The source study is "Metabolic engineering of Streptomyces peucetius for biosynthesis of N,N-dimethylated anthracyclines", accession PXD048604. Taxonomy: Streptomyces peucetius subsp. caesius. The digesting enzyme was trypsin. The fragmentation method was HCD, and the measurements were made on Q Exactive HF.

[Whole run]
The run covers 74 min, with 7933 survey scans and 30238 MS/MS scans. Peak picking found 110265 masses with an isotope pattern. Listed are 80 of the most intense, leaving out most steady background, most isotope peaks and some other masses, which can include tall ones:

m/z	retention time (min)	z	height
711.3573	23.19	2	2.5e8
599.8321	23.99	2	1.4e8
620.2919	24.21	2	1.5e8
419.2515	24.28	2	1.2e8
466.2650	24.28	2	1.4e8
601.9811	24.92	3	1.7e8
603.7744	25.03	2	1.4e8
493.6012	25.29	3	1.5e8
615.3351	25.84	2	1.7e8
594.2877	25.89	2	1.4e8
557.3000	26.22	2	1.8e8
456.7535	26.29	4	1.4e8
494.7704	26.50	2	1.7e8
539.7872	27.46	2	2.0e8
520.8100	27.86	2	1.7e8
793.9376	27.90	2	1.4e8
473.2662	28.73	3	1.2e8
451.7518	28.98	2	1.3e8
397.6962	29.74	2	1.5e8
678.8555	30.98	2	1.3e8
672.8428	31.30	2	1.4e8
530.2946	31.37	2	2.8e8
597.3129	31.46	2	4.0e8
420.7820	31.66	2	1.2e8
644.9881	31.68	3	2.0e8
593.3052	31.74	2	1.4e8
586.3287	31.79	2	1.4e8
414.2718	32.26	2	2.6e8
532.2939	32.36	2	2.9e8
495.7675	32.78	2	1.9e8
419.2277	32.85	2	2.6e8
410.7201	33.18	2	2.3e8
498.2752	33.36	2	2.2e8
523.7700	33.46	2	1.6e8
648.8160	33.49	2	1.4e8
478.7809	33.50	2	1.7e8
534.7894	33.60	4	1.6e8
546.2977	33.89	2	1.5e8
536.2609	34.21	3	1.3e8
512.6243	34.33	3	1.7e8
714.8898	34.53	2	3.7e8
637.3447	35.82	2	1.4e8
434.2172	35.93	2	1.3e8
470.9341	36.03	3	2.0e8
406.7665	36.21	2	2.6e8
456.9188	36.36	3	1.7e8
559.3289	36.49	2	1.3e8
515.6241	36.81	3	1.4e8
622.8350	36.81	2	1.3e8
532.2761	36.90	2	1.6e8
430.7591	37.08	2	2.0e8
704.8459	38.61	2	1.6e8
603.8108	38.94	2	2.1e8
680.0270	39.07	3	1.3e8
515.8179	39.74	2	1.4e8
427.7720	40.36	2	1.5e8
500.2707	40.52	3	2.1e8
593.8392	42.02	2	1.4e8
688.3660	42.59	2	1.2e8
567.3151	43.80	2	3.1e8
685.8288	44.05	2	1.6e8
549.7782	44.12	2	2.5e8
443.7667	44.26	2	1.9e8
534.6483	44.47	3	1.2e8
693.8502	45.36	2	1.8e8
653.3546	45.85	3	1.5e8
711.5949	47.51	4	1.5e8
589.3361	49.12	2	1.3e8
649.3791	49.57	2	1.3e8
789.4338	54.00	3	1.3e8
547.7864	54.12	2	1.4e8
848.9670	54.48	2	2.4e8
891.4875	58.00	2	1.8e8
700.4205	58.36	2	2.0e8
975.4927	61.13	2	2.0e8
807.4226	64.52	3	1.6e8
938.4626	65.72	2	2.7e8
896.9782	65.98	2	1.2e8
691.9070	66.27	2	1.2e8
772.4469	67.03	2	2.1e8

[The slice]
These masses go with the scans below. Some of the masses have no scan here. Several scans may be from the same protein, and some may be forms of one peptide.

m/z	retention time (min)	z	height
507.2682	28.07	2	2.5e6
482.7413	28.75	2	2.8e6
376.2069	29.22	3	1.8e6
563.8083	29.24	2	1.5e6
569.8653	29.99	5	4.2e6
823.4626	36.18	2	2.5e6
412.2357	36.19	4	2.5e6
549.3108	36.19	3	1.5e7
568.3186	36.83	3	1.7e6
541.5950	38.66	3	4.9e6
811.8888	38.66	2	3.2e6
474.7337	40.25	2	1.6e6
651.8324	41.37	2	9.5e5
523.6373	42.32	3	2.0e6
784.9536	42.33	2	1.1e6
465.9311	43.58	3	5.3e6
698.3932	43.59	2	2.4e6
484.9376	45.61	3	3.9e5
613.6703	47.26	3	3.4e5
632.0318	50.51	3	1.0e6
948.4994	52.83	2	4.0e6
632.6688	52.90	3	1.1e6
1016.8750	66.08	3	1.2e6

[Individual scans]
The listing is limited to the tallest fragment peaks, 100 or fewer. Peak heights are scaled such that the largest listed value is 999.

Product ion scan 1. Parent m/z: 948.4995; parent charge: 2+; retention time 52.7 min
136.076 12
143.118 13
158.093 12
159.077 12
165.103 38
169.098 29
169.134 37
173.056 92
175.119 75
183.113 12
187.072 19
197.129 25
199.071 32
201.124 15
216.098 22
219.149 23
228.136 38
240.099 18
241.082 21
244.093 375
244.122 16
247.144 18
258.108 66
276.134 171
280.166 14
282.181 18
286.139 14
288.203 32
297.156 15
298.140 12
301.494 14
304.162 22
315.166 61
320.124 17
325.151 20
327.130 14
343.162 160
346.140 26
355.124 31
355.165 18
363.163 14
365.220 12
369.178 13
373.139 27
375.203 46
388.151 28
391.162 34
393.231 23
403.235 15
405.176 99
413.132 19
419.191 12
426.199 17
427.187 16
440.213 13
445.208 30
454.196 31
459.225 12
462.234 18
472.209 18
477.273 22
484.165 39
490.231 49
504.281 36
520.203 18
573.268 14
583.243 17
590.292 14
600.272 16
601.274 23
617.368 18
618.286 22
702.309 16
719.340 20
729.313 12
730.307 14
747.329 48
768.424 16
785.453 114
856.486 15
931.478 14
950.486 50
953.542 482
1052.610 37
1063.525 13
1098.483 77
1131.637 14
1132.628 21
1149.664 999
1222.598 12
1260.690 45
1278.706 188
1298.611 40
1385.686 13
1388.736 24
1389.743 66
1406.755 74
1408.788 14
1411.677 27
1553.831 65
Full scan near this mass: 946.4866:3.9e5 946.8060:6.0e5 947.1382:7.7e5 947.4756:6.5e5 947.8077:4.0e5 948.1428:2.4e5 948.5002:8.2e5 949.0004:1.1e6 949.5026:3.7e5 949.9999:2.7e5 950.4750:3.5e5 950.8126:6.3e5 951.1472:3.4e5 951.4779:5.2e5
Suggested sequence: DGAVFQEPVPAPALTVER (99%)
Assigned peaks: 175.119 [y(1)]; 304.162 [y(2)]; 403.235 [y(3)]; 504.281 [y(4)]; 617.368 [y(5)]; 785.453 [y(7)]; 856.486 [y(8)]; 953.542 [y(9)]; 477.273 [y(9)^2]; 1052.610 [y(10)]; 1149.664 [y(11)]; 1278.706 [y(12)]; 1406.755 [y(13)]; 1553.831 [y(14)]; 173.056 [b(2)]; 244.093 [b(3)]; 343.162 [b(4)]; 490.231 [b(5)]; 618.286 [b(6)]; 747.329 [b(7)]; 158.093 [y(1)-NH3]; 768.424 [y(7)-NH3]; 1132.628 [y(11)-NH3]; 1260.690 [y(12)-H2O]; 1389.743 [y(13)-NH3]; 325.151 [b(4)-H2O]; 600.272 [b(6)-H2O]; 730.307 [b(7)-NH3]; 216.098 [a(3)]; 315.166 [a(4)]; 462.234 [a(5)]; 590.292 [a(6)]; 719.340 [a(7)]; 169.098 [internal PA]; 169.134 [internal PV-CO]; 183.113 [internal TV-H2O]; 197.129 [internal PV]; 201.124 [internal TV]; 219.149 [internal VF-CO]; 228.136 [internal GAV]; 240.099 [internal QE-H2O]; 247.144 [internal VF]; 258.108 [internal QE]; 276.134 [internal FQ]; 282.181 [internal PAL]; 365.220 [internal PVPA]; 375.203 [internal VFQ]; 405.176 [internal FQE]

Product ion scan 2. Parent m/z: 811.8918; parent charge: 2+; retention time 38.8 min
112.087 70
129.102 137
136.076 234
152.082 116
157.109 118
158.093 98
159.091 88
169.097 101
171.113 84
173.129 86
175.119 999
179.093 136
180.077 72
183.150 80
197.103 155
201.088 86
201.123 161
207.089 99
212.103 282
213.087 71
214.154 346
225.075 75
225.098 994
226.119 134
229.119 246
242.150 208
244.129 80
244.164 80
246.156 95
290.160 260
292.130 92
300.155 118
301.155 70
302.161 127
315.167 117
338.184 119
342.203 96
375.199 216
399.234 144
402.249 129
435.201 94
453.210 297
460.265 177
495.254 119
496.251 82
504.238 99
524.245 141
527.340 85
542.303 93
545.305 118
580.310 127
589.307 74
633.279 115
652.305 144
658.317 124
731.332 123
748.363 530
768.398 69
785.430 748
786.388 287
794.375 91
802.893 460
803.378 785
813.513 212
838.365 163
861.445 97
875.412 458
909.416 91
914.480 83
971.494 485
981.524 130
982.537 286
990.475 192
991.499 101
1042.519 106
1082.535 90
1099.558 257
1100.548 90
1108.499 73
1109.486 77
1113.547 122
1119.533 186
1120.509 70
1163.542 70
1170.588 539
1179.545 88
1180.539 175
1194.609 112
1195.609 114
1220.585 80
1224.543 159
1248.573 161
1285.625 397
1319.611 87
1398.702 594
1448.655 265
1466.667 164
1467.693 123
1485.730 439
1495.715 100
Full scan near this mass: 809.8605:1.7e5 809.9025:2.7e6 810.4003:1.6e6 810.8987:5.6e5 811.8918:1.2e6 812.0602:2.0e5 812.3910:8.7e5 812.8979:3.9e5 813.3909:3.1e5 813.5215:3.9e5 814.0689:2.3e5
Suggested sequence: RLESFDLEEEAER (99%)
Assigned peaks: 175.119 [y(1)]; 375.199 [y(3)]; 504.238 [y(4)]; 633.279 [y(5)]; 875.412 [y(7)]; 1224.543 [y(10)]; 1466.667 [y(12)]; 399.234 [b(3)]; 748.363 [b(6)]; 861.445 [b(7)]; 1119.533 [b(9)]; 1248.573 [b(10)]; 1319.611 [b(11)]; 1448.655 [b(12)]; 157.109 [y(1)-H2O]; 158.093 [y(1)-NH3]; 731.332 [b(6)-NH3]; 1220.585 [a(10)]; 803.378 [parent-NH3^2]; 112.087 [immonium R-NH3]

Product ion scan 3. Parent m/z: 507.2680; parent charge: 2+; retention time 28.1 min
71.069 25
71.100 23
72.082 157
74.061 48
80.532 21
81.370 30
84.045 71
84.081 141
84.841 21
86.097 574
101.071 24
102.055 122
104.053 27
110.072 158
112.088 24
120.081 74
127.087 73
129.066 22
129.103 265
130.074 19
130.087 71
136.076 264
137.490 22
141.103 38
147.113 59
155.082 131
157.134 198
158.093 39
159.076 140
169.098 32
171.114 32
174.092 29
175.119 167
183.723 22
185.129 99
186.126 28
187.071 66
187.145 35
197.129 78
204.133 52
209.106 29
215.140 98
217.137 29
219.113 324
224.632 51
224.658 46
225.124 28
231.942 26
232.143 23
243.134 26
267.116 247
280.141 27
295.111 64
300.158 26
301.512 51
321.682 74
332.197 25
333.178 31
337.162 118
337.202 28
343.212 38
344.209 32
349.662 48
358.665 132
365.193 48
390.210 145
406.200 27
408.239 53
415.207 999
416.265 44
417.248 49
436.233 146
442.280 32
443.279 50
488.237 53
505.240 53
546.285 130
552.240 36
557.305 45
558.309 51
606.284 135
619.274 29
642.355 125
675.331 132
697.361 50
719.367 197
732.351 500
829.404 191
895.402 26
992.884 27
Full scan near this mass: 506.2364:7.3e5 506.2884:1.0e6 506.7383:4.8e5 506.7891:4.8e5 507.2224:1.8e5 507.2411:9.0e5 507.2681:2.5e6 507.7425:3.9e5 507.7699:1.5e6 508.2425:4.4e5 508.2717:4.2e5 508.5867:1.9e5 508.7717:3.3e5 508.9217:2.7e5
Suggested sequence: LAPGEEREL (99%)
Assigned peaks: 417.248 [y(3)]; 546.285 [y(4)]; 675.331 [y(5)]; 732.351 [y(6)]; 829.404 [y(7)]; 415.207 [y(7)^2]; 185.129 [b(2)]; 243.134 [y(2)-H2O]; 406.200 [y(7)-H2O^2]; 157.134 [a(2)]; 84.045 [immonium E-H2O]; 86.097 [immonium L/I]; 102.055 [immonium E]; 112.088 [immonium R-NH3]

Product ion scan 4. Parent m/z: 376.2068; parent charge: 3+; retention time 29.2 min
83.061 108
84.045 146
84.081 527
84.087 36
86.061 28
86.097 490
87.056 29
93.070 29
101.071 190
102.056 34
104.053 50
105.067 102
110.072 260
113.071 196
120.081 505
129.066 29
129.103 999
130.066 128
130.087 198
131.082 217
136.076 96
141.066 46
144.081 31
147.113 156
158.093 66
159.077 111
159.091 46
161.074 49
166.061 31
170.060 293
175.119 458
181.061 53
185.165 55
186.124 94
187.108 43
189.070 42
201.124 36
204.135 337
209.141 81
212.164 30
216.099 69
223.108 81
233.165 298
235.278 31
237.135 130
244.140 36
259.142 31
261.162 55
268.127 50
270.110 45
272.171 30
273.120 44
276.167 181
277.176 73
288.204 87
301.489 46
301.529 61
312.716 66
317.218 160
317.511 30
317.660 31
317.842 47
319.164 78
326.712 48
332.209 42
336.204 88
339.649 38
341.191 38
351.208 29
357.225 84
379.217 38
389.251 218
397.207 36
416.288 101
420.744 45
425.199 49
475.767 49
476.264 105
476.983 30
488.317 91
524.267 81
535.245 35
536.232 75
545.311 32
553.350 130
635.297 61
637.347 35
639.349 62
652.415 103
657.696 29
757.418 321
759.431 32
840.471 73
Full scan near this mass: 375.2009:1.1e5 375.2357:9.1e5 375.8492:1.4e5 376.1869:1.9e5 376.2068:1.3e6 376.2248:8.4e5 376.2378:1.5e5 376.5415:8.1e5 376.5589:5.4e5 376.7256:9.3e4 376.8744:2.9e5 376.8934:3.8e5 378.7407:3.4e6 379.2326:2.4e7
Suggested sequence: ASQGMVHVLGK (99%)
Assigned peaks: 147.113 [y(1)]; 204.135 [y(2)]; 317.218 [y(3)]; 416.288 [y(4)]; 553.350 [y(5)]; 277.176 [y(5)^2]; 652.415 [y(6)]; 326.712 [y(6)^2]; 840.471 [y(8)]; 420.744 [y(8)^2]; 159.077 [b(2)]; 129.103 [y(1)-H2O]; 130.087 [y(1)-NH3]; 186.124 [y(2)-H2O]; 187.108 [y(2)-NH3]; 476.264 [y(9)-NH3^2]; 141.066 [b(2)-H2O]; 270.110 [b(3)-NH3]; 131.082 [a(2)]; 259.142 [a(3)]; 273.120 [internal SQG]; 336.204 [internal VHV]; 425.199 [internal GMVH]; 84.045 [immonium Q-NH3]; 84.081 [immonium K-NH3]; 86.097 [immonium L/I]; 101.071 [immonium Q]; 104.053 [immonium M]; 110.072 [immonium H]
Likely interfering peptide: AGLKPGDVITR (3+, m/z 376.23): 129.066 [b(2)]; 175.119 [y(1)]; 276.167 [y(2)]; 389.251 [y(3)]; 488.317 [y(4)]; 639.349 [b(7)]; 757.418 [y(7)]

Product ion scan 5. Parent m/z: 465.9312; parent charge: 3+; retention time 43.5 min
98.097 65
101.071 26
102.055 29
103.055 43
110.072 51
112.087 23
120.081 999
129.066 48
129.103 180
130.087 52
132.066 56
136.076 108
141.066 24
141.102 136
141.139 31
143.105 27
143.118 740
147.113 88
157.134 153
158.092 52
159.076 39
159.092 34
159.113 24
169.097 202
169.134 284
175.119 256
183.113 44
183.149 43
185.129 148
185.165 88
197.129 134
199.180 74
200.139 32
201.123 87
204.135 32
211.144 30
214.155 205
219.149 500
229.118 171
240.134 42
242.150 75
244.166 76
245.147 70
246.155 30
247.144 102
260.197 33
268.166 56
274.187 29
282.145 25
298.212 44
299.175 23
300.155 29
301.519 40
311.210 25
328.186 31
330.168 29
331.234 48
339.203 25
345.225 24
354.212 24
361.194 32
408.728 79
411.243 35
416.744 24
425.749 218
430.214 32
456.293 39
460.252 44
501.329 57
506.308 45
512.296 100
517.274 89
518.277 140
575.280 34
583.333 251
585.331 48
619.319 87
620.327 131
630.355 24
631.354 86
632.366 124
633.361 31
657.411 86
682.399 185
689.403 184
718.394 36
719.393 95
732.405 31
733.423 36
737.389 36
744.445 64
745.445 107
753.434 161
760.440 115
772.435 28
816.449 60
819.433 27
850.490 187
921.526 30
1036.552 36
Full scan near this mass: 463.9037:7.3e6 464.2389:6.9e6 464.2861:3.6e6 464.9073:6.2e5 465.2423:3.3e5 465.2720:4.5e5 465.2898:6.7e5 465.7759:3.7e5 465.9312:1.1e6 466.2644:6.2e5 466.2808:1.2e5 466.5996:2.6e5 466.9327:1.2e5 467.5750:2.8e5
Suggested sequence: FVLDAPAVATHVR (99%)
Assigned peaks: 175.119 [y(1)]; 274.187 [y(2)]; 411.243 [y(3)]; 512.296 [y(4)]; 583.333 [y(5)]; 682.399 [y(6)]; 753.434 [y(7)]; 850.490 [y(8)]; 425.749 [y(8)^2]; 921.526 [y(9)]; 1036.552 [y(10)]; 247.144 [b(2)]; 158.092 [y(1)-NH3]; 416.744 [y(8)-H2O^2]; 219.149 [a(2)]; 460.252 [parent-NH3^3]; 240.134 [internal APA]; 242.150 [internal AVA]; 268.166 [internal PAV]; 300.155 [internal LDA]; 328.186 [internal VLD]; 339.203 [internal APAV]; 110.072 [immonium H]; 112.087 [immonium R-NH3]; 120.081 [immonium F]

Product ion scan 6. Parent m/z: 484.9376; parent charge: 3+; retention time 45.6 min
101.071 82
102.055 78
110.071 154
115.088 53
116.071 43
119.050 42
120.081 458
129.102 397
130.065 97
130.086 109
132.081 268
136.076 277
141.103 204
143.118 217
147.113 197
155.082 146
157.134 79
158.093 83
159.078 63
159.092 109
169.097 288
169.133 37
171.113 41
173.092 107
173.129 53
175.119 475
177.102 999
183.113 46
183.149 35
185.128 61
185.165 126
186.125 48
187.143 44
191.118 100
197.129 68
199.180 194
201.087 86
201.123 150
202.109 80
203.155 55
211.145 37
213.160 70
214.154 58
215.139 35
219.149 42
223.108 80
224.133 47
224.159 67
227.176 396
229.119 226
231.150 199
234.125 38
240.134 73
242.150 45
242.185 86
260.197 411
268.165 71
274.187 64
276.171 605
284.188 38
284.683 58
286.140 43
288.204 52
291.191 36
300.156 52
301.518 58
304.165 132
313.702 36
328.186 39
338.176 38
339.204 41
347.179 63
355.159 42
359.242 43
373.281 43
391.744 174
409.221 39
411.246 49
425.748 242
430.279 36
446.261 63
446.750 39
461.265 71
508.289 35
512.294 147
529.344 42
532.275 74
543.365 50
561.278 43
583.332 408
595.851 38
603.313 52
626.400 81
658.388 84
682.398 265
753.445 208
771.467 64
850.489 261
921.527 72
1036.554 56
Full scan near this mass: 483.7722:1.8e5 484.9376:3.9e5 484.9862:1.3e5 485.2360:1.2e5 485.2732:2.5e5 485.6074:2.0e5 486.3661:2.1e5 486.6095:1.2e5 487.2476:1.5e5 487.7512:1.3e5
Compared with scan 5, the neutral mass is about 57.02 Da heavier. The peaks in common include scan 5's y(3), y(4), y(5), y(6), y(8), y(8)^2, y(9) and y(10). Shifted by that mass: that scan's b(2) to 304.165.
Suggested sequence: [+57.0215]-FVLDAPAVATHVR (65%)
Assigned peaks: 175.119 [y(1)]; 274.187 [y(2)]; 411.246 [y(3)]; 512.294 [y(4)]; 583.332 [y(5)]; 682.398 [y(6)]; 850.489 [y(8)]; 425.748 [y(8)^2]; 921.527 [y(9)]; 461.265 [y(9)^2]; 1036.554 [y(10)]; 304.165 [b(2)]; 532.275 [b(4)]; 603.313 [b(5)]; 158.093 [y(1)-NH3]; 177.102 [a(1)]; 276.171 [a(2)]; 240.134 [internal APA]; 242.150 [internal AVA]; 268.165 [internal PAV]; 300.156 [internal LDA]; 328.186 [internal VLD]; 339.204 [internal APAV]; 355.159 [internal DAPA]; 409.221 [internal VATH]; 110.071 [immonium H]; 120.081 [immonium F]

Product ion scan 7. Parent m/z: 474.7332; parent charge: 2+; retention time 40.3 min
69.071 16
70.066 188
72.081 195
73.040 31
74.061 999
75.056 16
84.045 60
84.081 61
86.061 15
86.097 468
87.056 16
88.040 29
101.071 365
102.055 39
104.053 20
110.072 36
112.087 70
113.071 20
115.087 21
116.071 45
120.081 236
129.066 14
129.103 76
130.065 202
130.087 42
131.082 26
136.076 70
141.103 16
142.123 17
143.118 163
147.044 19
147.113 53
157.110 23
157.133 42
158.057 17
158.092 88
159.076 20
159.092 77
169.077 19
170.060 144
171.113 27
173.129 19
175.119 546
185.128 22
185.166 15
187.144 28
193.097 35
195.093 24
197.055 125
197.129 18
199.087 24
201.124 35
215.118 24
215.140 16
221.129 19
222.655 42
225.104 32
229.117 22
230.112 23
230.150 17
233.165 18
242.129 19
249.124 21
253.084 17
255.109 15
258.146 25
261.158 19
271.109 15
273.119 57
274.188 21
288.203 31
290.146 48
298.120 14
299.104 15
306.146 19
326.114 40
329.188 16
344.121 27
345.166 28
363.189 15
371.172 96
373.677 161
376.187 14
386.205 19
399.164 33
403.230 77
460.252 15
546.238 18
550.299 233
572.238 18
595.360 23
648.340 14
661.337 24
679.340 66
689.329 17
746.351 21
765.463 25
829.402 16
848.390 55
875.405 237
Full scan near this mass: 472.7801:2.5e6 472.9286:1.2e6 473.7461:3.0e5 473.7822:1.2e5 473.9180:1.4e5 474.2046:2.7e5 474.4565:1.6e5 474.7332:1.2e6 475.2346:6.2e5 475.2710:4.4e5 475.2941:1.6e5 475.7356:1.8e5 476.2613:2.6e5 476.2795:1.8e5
Suggested sequence: no reliable match

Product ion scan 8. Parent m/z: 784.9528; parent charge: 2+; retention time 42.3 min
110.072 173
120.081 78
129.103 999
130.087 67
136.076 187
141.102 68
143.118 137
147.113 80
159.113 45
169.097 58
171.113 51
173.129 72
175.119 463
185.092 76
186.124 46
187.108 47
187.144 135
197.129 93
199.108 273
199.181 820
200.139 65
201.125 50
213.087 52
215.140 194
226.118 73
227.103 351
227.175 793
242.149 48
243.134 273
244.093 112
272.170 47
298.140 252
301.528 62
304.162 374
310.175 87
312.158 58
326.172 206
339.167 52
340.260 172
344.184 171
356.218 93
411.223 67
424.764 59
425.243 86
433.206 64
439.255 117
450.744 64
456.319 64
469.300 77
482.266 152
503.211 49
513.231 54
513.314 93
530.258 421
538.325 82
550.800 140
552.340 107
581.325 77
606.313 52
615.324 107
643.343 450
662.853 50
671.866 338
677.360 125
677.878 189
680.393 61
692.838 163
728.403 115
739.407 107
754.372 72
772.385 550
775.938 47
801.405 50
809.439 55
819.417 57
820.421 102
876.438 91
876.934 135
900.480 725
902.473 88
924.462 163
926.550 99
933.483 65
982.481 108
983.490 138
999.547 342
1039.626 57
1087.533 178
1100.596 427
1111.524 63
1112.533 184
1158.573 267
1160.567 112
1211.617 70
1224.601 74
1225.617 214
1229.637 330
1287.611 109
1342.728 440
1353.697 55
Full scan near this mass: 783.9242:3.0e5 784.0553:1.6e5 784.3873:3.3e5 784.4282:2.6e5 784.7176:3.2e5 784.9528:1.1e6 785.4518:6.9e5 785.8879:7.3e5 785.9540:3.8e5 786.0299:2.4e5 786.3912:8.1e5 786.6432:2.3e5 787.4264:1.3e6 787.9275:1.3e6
Suggested sequence: IILETVKELPEER (99%)
Assigned peaks: 175.119 [y(1)]; 304.162 [y(2)]; 433.206 [y(3)]; 530.258 [y(4)]; 643.343 [y(5)]; 772.385 [y(6)]; 900.480 [y(7)]; 450.744 [y(7)^2]; 999.547 [y(8)]; 1100.596 [y(9)]; 550.800 [y(9)^2]; 1229.637 [y(10)]; 615.324 [y(10)^2]; 1342.728 [y(11)]; 671.866 [y(11)^2]; 728.403 [y(12)^2]; 227.175 [b(2)]; 340.260 [b(3)]; 469.300 [b(4)]; 926.550 [b(8)]; 513.231 [y(4)-NH3]; 754.372 [y(6)-H2O]; 606.313 [y(10)-H2O^2]; 552.340 [b(5)-H2O]; 199.181 [a(2)]; 775.938 [parent-H2O^2]; 173.129 [internal TV-CO]; 199.108 [internal PE-CO]; 201.125 [internal TV]; 215.140 [internal LE-CO]; 227.103 [internal PE]; 243.134 [internal LE]; 326.172 [internal LET-H2O]; 344.184 [internal LET]; 356.218 [internal ILE]
Likely interfering peptide: VSPEAYDEVVATYK (2+, m/z 785.89): 147.113 [y(1)]; 187.108 [b(2)]; 310.175 [y(2)]; 411.223 [y(3)]; 809.439 [y(7)]; 924.462 [y(8)]; 1087.533 [y(9)]; 1158.573 [y(10)]; 1287.611 [y(11)]

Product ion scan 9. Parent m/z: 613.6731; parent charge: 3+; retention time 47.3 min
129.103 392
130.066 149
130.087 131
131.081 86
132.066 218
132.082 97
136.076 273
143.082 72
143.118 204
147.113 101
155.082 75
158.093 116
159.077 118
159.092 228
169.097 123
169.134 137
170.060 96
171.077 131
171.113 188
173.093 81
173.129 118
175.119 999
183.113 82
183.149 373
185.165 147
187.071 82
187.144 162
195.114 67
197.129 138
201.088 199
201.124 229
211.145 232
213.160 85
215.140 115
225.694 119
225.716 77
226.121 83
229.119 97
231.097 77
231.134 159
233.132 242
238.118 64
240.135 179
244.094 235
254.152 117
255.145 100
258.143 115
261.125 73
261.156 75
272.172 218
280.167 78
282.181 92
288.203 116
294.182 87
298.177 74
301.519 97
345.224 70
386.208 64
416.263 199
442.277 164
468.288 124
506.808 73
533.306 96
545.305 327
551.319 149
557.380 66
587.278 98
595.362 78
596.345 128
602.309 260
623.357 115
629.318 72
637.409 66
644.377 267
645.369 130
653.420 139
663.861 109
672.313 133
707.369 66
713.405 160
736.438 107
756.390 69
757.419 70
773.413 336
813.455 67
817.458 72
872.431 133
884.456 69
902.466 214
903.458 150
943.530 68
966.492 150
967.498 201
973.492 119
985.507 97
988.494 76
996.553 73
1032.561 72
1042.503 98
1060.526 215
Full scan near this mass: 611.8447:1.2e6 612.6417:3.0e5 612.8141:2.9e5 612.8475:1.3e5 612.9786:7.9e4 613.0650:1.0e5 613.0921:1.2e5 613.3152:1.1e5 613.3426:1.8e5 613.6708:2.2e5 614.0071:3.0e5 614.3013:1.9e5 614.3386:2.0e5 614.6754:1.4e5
Suggested sequence: EKTPLPLSAEEVEQLR (90%)
Assigned peaks: 175.119 [y(1)]; 288.203 [y(2)]; 416.263 [y(3)]; 545.305 [y(4)]; 644.377 [y(5)]; 773.413 [y(6)]; 902.466 [y(7)]; 973.492 [y(8)]; 1060.526 [y(9)]; 258.143 [b(2)]; 158.093 [y(1)-NH3]; 756.390 [y(6)-NH3]; 884.456 [y(7)-H2O]; 1042.503 [y(9)-H2O]; 240.135 [b(2)-H2O]; 551.319 [b(5)-H2O]; 280.167 [internal PLS-H2O]; 298.177 [internal PLS]

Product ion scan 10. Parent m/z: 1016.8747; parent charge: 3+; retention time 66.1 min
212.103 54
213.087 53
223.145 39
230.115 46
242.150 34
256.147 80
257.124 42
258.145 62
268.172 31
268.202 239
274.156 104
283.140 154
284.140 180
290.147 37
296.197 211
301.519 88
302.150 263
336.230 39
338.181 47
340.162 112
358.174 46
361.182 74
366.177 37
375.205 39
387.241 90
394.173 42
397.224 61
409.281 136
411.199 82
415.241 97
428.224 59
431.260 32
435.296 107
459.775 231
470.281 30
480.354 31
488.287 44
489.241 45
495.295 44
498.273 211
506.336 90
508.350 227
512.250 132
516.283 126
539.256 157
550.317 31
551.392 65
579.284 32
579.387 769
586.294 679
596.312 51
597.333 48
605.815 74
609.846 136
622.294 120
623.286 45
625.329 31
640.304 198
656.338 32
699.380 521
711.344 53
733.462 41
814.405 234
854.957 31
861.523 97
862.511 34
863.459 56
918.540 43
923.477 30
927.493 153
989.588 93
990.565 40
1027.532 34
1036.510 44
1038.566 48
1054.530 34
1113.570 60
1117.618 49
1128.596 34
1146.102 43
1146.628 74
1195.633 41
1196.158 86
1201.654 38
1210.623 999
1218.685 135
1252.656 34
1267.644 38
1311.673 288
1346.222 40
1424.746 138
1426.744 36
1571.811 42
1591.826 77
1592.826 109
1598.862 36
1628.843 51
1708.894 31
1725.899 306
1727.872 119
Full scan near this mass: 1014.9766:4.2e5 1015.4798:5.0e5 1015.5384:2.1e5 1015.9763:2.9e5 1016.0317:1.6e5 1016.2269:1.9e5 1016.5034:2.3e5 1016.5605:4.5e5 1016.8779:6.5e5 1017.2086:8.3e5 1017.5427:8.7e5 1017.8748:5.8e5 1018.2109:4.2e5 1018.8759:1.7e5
Suggested sequence: unknown

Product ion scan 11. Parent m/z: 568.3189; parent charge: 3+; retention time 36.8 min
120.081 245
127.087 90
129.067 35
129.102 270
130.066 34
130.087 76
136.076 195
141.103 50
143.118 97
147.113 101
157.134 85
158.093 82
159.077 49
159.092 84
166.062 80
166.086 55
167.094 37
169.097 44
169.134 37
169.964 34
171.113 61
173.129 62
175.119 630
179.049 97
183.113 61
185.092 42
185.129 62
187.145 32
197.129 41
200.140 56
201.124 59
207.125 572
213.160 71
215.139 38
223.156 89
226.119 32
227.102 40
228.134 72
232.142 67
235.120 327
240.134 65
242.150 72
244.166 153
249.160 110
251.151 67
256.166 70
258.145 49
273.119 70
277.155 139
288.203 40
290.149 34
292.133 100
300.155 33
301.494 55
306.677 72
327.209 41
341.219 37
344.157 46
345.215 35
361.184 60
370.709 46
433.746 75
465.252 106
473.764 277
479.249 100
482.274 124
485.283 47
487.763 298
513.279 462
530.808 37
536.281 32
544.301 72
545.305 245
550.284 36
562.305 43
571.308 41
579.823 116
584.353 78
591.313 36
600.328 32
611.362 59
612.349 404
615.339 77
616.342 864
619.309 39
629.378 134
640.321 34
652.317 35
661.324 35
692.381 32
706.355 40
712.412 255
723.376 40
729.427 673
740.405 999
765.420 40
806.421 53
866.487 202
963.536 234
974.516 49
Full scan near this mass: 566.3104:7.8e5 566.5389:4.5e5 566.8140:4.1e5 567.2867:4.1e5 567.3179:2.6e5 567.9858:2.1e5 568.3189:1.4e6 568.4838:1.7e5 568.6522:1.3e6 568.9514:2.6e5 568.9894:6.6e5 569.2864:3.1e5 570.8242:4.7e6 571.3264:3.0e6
Suggested sequence: [+57.0215]-RLGEVQPHLAALADR (45%); or RLGE[+57.0215]VQPHLAALADR (15%)
The peaks do not settle the modification site.
Assigned peaks for the first candidate: 175.119 [y(1)]; 290.149 [y(2)]; 361.184 [y(3)]; 545.305 [y(5)]; 616.342 [y(6)]; 729.427 [y(7)]; 866.487 [y(8)]; 433.746 [y(8)^2]; 963.536 [y(9)]; 482.274 [y(9)^2]; 513.279 [b(4)]; 612.349 [b(5)]; 306.677 [b(5)^2]; 740.405 [b(6)]; 370.709 [b(6)^2]; 974.516 [b(8)]; 487.763 [b(8)^2]; 544.301 [b(9)^2]; 579.823 [b(10)^2]; 615.339 [b(11)^2]; 158.093 [y(1)-NH3]; 273.119 [y(2)-NH3]; 344.157 [y(3)-NH3]; 473.764 [y(9)-NH3^2]; 723.376 [b(6)-NH3]; 479.249 [b(8)-NH3^2]; 571.308 [b(10)-NH3^2]; 485.283 [a(4)]; 584.353 [a(5)]; 712.412 [a(6)]; 143.118 [internal LG-CO]; 157.134 [internal LA-CO]; 171.113 [internal LG]; 185.129 [internal LA]; 200.140 [internal VQ-CO]; 207.125 [internal PH-CO]; 223.156 [internal HL-CO]; 226.119 [internal QP]; 228.134 [internal VQ]; 235.120 [internal PH]; 251.151 [internal HL]; 256.166 [internal LAA]; 300.155 [internal LGE]

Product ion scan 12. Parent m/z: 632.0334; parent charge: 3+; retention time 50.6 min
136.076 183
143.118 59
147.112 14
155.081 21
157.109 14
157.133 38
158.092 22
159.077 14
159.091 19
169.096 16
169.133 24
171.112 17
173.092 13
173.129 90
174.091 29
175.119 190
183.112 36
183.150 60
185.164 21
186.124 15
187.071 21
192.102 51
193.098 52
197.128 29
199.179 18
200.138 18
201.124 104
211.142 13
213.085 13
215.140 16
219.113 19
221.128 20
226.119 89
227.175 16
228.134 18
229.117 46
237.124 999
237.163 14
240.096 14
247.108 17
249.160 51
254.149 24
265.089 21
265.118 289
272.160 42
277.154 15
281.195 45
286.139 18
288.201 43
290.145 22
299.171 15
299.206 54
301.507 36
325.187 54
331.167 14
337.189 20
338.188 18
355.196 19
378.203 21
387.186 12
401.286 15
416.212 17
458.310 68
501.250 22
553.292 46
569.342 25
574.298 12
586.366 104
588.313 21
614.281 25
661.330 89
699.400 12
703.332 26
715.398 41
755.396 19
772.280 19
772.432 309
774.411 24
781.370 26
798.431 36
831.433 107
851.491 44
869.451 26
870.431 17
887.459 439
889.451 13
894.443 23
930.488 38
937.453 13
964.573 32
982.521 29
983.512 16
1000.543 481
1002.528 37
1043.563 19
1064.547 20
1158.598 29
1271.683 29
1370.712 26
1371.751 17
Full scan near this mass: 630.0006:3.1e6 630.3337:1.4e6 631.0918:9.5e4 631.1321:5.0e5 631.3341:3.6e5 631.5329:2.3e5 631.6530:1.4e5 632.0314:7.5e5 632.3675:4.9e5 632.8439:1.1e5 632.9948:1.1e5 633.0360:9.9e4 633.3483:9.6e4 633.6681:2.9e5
Suggested sequence: KAVPQVLDLVGLGGKEDR (98%)
Assigned peaks: 175.119 [y(1)]; 290.145 [y(2)]; 661.330 [y(6)]; 331.167 [y(6)^2]; 774.411 [y(7)]; 831.433 [y(8)]; 416.212 [y(8)^2]; 930.488 [y(9)]; 1043.563 [y(10)]; 1158.598 [y(11)]; 1271.683 [y(12)]; 798.431 [y(15)^2]; 200.138 [b(2)]; 299.206 [b(3)]; 851.491 [b(8)]; 964.573 [b(9)]; 157.109 [y(1)-H2O]; 158.092 [y(1)-NH3]; 183.112 [b(2)-NH3]; 281.195 [b(3)-H2O]; 254.149 [b(5)-NH3^2]

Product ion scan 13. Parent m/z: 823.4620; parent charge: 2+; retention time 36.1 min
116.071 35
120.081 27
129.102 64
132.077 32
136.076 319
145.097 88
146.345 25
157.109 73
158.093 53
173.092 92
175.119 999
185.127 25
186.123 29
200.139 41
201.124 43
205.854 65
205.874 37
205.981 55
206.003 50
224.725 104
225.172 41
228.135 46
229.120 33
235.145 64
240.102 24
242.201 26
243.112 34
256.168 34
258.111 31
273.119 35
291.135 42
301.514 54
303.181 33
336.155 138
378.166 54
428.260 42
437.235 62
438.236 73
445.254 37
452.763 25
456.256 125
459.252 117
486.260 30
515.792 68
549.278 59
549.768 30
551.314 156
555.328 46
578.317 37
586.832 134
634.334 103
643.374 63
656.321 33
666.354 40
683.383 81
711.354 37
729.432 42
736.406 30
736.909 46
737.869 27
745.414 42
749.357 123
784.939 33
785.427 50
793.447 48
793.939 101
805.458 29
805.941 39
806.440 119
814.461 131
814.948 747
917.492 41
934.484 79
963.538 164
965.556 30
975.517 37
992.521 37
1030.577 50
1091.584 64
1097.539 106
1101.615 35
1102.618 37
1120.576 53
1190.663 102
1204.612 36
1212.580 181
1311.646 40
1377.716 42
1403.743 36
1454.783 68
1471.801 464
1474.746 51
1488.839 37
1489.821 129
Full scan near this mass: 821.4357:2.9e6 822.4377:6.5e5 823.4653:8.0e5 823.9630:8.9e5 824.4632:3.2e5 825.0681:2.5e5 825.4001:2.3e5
Suggested sequence: RLGEVQPHLAALADR (99%)
Assigned peaks: 175.119 [y(1)]; 729.432 [y(7)]; 963.538 [y(9)]; 1091.584 [y(10)]; 1190.663 [y(11)]; 1489.821 [y(14)]; 745.414 [y(14)^2]; 456.256 [b(4)]; 555.328 [b(5)]; 683.383 [b(6)]; 917.492 [b(8)]; 459.252 [b(8)^2]; 1030.577 [b(9)]; 515.792 [b(9)^2]; 1101.615 [b(10)]; 551.314 [b(10)^2]; 586.832 [b(11)^2]; 643.374 [b(12)^2]; 1471.801 [b(14)]; 736.406 [b(14)^2]; 157.109 [y(1)-H2O]; 158.093 [y(1)-NH3]; 273.119 [y(2)-NH3]; 666.354 [b(6)-NH3]; 578.317 [b(11)-NH3^2]; 1454.783 [b(14)-NH3]; 242.201 [a(2)]; 428.260 [a(4)]; 814.461 [parent-H2O^2]; 814.948 [parent-NH3^2]; 185.127 [internal LA]; 200.139 [internal VQ-CO]; 201.124 [internal EV-CO]; 228.135 [internal VQ]; 229.120 [internal EV]; 256.168 [internal LAA]; 736.909 [b(14)^2 13C]; 1102.618 [b(10) 13C]

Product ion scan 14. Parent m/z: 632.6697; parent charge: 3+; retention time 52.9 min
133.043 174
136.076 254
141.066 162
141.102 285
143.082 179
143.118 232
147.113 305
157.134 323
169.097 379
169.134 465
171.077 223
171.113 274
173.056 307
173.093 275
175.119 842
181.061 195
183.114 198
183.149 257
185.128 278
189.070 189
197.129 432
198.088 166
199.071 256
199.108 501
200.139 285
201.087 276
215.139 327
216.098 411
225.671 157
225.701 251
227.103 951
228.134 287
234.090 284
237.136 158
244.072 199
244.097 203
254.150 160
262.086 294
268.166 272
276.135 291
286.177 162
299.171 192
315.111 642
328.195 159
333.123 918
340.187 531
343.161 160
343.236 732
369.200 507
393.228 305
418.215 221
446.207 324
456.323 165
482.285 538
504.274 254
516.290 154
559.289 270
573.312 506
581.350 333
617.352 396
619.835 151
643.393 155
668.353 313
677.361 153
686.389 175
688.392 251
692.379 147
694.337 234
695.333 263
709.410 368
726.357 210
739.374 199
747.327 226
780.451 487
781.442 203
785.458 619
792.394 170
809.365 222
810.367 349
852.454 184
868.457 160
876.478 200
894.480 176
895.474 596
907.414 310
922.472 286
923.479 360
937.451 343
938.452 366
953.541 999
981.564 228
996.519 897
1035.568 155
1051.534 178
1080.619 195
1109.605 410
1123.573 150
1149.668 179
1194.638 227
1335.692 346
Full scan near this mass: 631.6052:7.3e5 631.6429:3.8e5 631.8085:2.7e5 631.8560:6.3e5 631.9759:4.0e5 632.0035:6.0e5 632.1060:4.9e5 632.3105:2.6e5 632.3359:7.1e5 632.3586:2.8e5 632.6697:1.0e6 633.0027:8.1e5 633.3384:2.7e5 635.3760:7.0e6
The same neutral mass as scan 1, at another charge and at about the same time. The peaks in common include scan 1's b(3), b(4), b(7), y(1), y(4), y(7), y(9) and y(11).
Suggested sequence: DGAVFQEPVPAPALTVER (99%)
Assigned peaks: 175.119 [y(1)]; 504.274 [y(4)]; 617.352 [y(5)]; 688.392 [y(6)]; 785.458 [y(7)]; 393.228 [y(7)^2]; 953.541 [y(9)]; 1149.668 [y(11)]; 173.056 [b(2)]; 244.097 [b(3)]; 343.161 [b(4)]; 747.327 [b(7)]; 1035.568 [y(10)-NH3]; 216.098 [a(3)]

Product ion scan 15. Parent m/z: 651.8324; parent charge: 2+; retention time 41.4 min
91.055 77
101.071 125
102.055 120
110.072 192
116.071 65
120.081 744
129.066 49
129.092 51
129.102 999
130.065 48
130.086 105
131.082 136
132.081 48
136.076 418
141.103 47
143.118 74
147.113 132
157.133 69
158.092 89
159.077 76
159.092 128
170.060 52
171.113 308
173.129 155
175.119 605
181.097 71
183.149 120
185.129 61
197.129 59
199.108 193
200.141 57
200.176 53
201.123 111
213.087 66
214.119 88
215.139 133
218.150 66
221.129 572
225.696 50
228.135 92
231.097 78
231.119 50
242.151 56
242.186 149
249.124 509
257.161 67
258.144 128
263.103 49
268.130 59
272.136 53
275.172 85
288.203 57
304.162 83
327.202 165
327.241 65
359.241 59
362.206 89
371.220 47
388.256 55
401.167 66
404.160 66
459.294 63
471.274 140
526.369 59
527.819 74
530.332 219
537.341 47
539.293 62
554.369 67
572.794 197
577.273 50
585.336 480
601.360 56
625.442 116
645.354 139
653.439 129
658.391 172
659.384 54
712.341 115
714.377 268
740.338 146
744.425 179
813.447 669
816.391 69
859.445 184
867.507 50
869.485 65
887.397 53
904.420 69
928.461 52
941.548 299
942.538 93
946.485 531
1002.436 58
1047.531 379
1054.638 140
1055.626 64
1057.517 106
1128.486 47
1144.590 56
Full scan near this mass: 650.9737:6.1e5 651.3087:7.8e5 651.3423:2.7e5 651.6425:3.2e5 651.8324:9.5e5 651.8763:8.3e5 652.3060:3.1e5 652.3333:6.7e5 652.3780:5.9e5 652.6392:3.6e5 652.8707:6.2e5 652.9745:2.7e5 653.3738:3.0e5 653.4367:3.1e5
Suggested sequence: SAPTSDVDELIR (99%)
Assigned peaks: 175.119 [y(1)]; 288.203 [y(2)]; 530.332 [y(4)]; 645.354 [y(5)]; 744.425 [y(6)]; 859.445 [y(7)]; 946.485 [y(8)]; 1047.531 [y(9)]; 1144.590 [y(10)]; 572.794 [y(10)^2]; 159.077 [b(2)]; 158.092 [y(1)-NH3]; 131.082 [a(2)]; 228.135 [a(3)]; 401.167 [internal PTSD]; 102.055 [immonium E]

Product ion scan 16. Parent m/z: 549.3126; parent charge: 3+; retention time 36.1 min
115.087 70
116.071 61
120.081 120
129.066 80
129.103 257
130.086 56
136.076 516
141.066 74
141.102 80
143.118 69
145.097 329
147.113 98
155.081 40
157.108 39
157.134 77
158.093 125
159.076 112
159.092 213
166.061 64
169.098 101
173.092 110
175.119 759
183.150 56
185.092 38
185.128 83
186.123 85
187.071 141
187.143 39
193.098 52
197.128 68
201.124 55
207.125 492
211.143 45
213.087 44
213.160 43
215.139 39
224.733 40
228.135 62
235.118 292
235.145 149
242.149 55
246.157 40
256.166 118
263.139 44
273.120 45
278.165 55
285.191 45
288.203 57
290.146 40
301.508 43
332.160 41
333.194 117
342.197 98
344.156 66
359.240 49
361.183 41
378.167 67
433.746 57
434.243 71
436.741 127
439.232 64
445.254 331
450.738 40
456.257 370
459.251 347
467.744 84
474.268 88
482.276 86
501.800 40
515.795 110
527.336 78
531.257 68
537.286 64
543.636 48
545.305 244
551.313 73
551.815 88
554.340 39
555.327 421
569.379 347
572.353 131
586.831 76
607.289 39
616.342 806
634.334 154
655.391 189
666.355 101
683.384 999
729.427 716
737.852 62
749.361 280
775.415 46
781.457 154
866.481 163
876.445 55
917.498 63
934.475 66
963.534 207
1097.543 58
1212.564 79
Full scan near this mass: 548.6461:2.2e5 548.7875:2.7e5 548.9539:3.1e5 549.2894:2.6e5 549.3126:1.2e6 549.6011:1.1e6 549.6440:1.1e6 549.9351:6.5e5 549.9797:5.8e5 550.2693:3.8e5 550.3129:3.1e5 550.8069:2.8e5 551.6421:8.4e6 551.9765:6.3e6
The same neutral mass as scan 13, at another charge and at about the same time. The peaks in common include scan 13's b(8), b(8)^2, b(9)^2, b(10)^2, b(11)^2, y(1), y(7) and y(9).
Suggested sequence: RLGEVQPHLAALADR (99%)
Assigned peaks: 175.119 [y(1)]; 290.146 [y(2)]; 361.183 [y(3)]; 474.268 [y(4)]; 545.305 [y(5)]; 616.342 [y(6)]; 729.427 [y(7)]; 866.481 [y(8)]; 433.746 [y(8)^2]; 963.534 [y(9)]; 482.276 [y(9)^2]; 456.257 [b(4)]; 555.327 [b(5)]; 278.165 [b(5)^2]; 683.384 [b(6)]; 342.197 [b(6)^2]; 917.498 [b(8)]; 459.251 [b(8)^2]; 515.795 [b(9)^2]; 551.313 [b(10)^2]; 586.831 [b(11)^2]; 157.108 [y(1)-H2O]; 158.093 [y(1)-NH3]; 273.120 [y(2)-NH3]; 344.156 [y(3)-NH3]; 439.232 [b(4)-NH3]; 666.355 [b(6)-NH3]; 333.194 [b(6)-H2O^2]; 450.738 [b(8)-NH3^2]; 655.391 [a(6)]; 543.636 [parent-NH3^3]; 157.134 [internal LA-CO]; 159.076 [internal GE-CO]; 185.128 [internal LA]; 187.071 [internal GE]; 207.125 [internal PH-CO]; 228.135 [internal VQ]; 235.118 [internal PH]; 256.166 [internal LAA]; 551.815 [b(10)^2 13C]

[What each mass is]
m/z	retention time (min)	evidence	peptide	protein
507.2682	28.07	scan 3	LAPGEEREL	-
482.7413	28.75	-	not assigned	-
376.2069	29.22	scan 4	ASQGMVHVLGK	ftsE
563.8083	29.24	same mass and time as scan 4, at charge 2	ASQGMVHVLGK	ftsE
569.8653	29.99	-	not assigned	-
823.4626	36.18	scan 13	RLGEVQPHLAALADR	-
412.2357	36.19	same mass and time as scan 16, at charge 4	RLGEVQPHLAALADR	-
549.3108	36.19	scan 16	RLGEVQPHLAALADR	-
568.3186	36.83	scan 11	[+57.0215]-RLGEVQPHLAALADR (only a guess)	-
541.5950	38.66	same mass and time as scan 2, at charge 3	RLESFDLEEEAER	-
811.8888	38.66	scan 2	RLESFDLEEEAER	-
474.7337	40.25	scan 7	not assigned	-
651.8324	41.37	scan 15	SAPTSDVDELIR	-
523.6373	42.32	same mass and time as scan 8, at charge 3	IILETVKELPEER	-
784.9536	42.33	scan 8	IILETVKELPEER	-
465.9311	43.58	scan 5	FVLDAPAVATHVR	-
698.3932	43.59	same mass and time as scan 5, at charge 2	FVLDAPAVATHVR	-
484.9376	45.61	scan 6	[+57.0215]-FVLDAPAVATHVR (uncertain)	-
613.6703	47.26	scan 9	EKTPLPLSAEEVEQLR	-
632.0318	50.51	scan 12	KAVPQVLDLVGLGGKEDR	ftsE
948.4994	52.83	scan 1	DGAVFQEPVPAPALTVER	-
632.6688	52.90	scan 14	DGAVFQEPVPAPALTVER	-
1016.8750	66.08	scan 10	not assigned	-

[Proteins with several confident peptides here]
- Scans 4 and 12: 2 peptides of Cell division ATP-binding protein FtsE (ftsE, A0ABY6I836). These scans cover residues 55-65 and 117-134 of its 229 residues.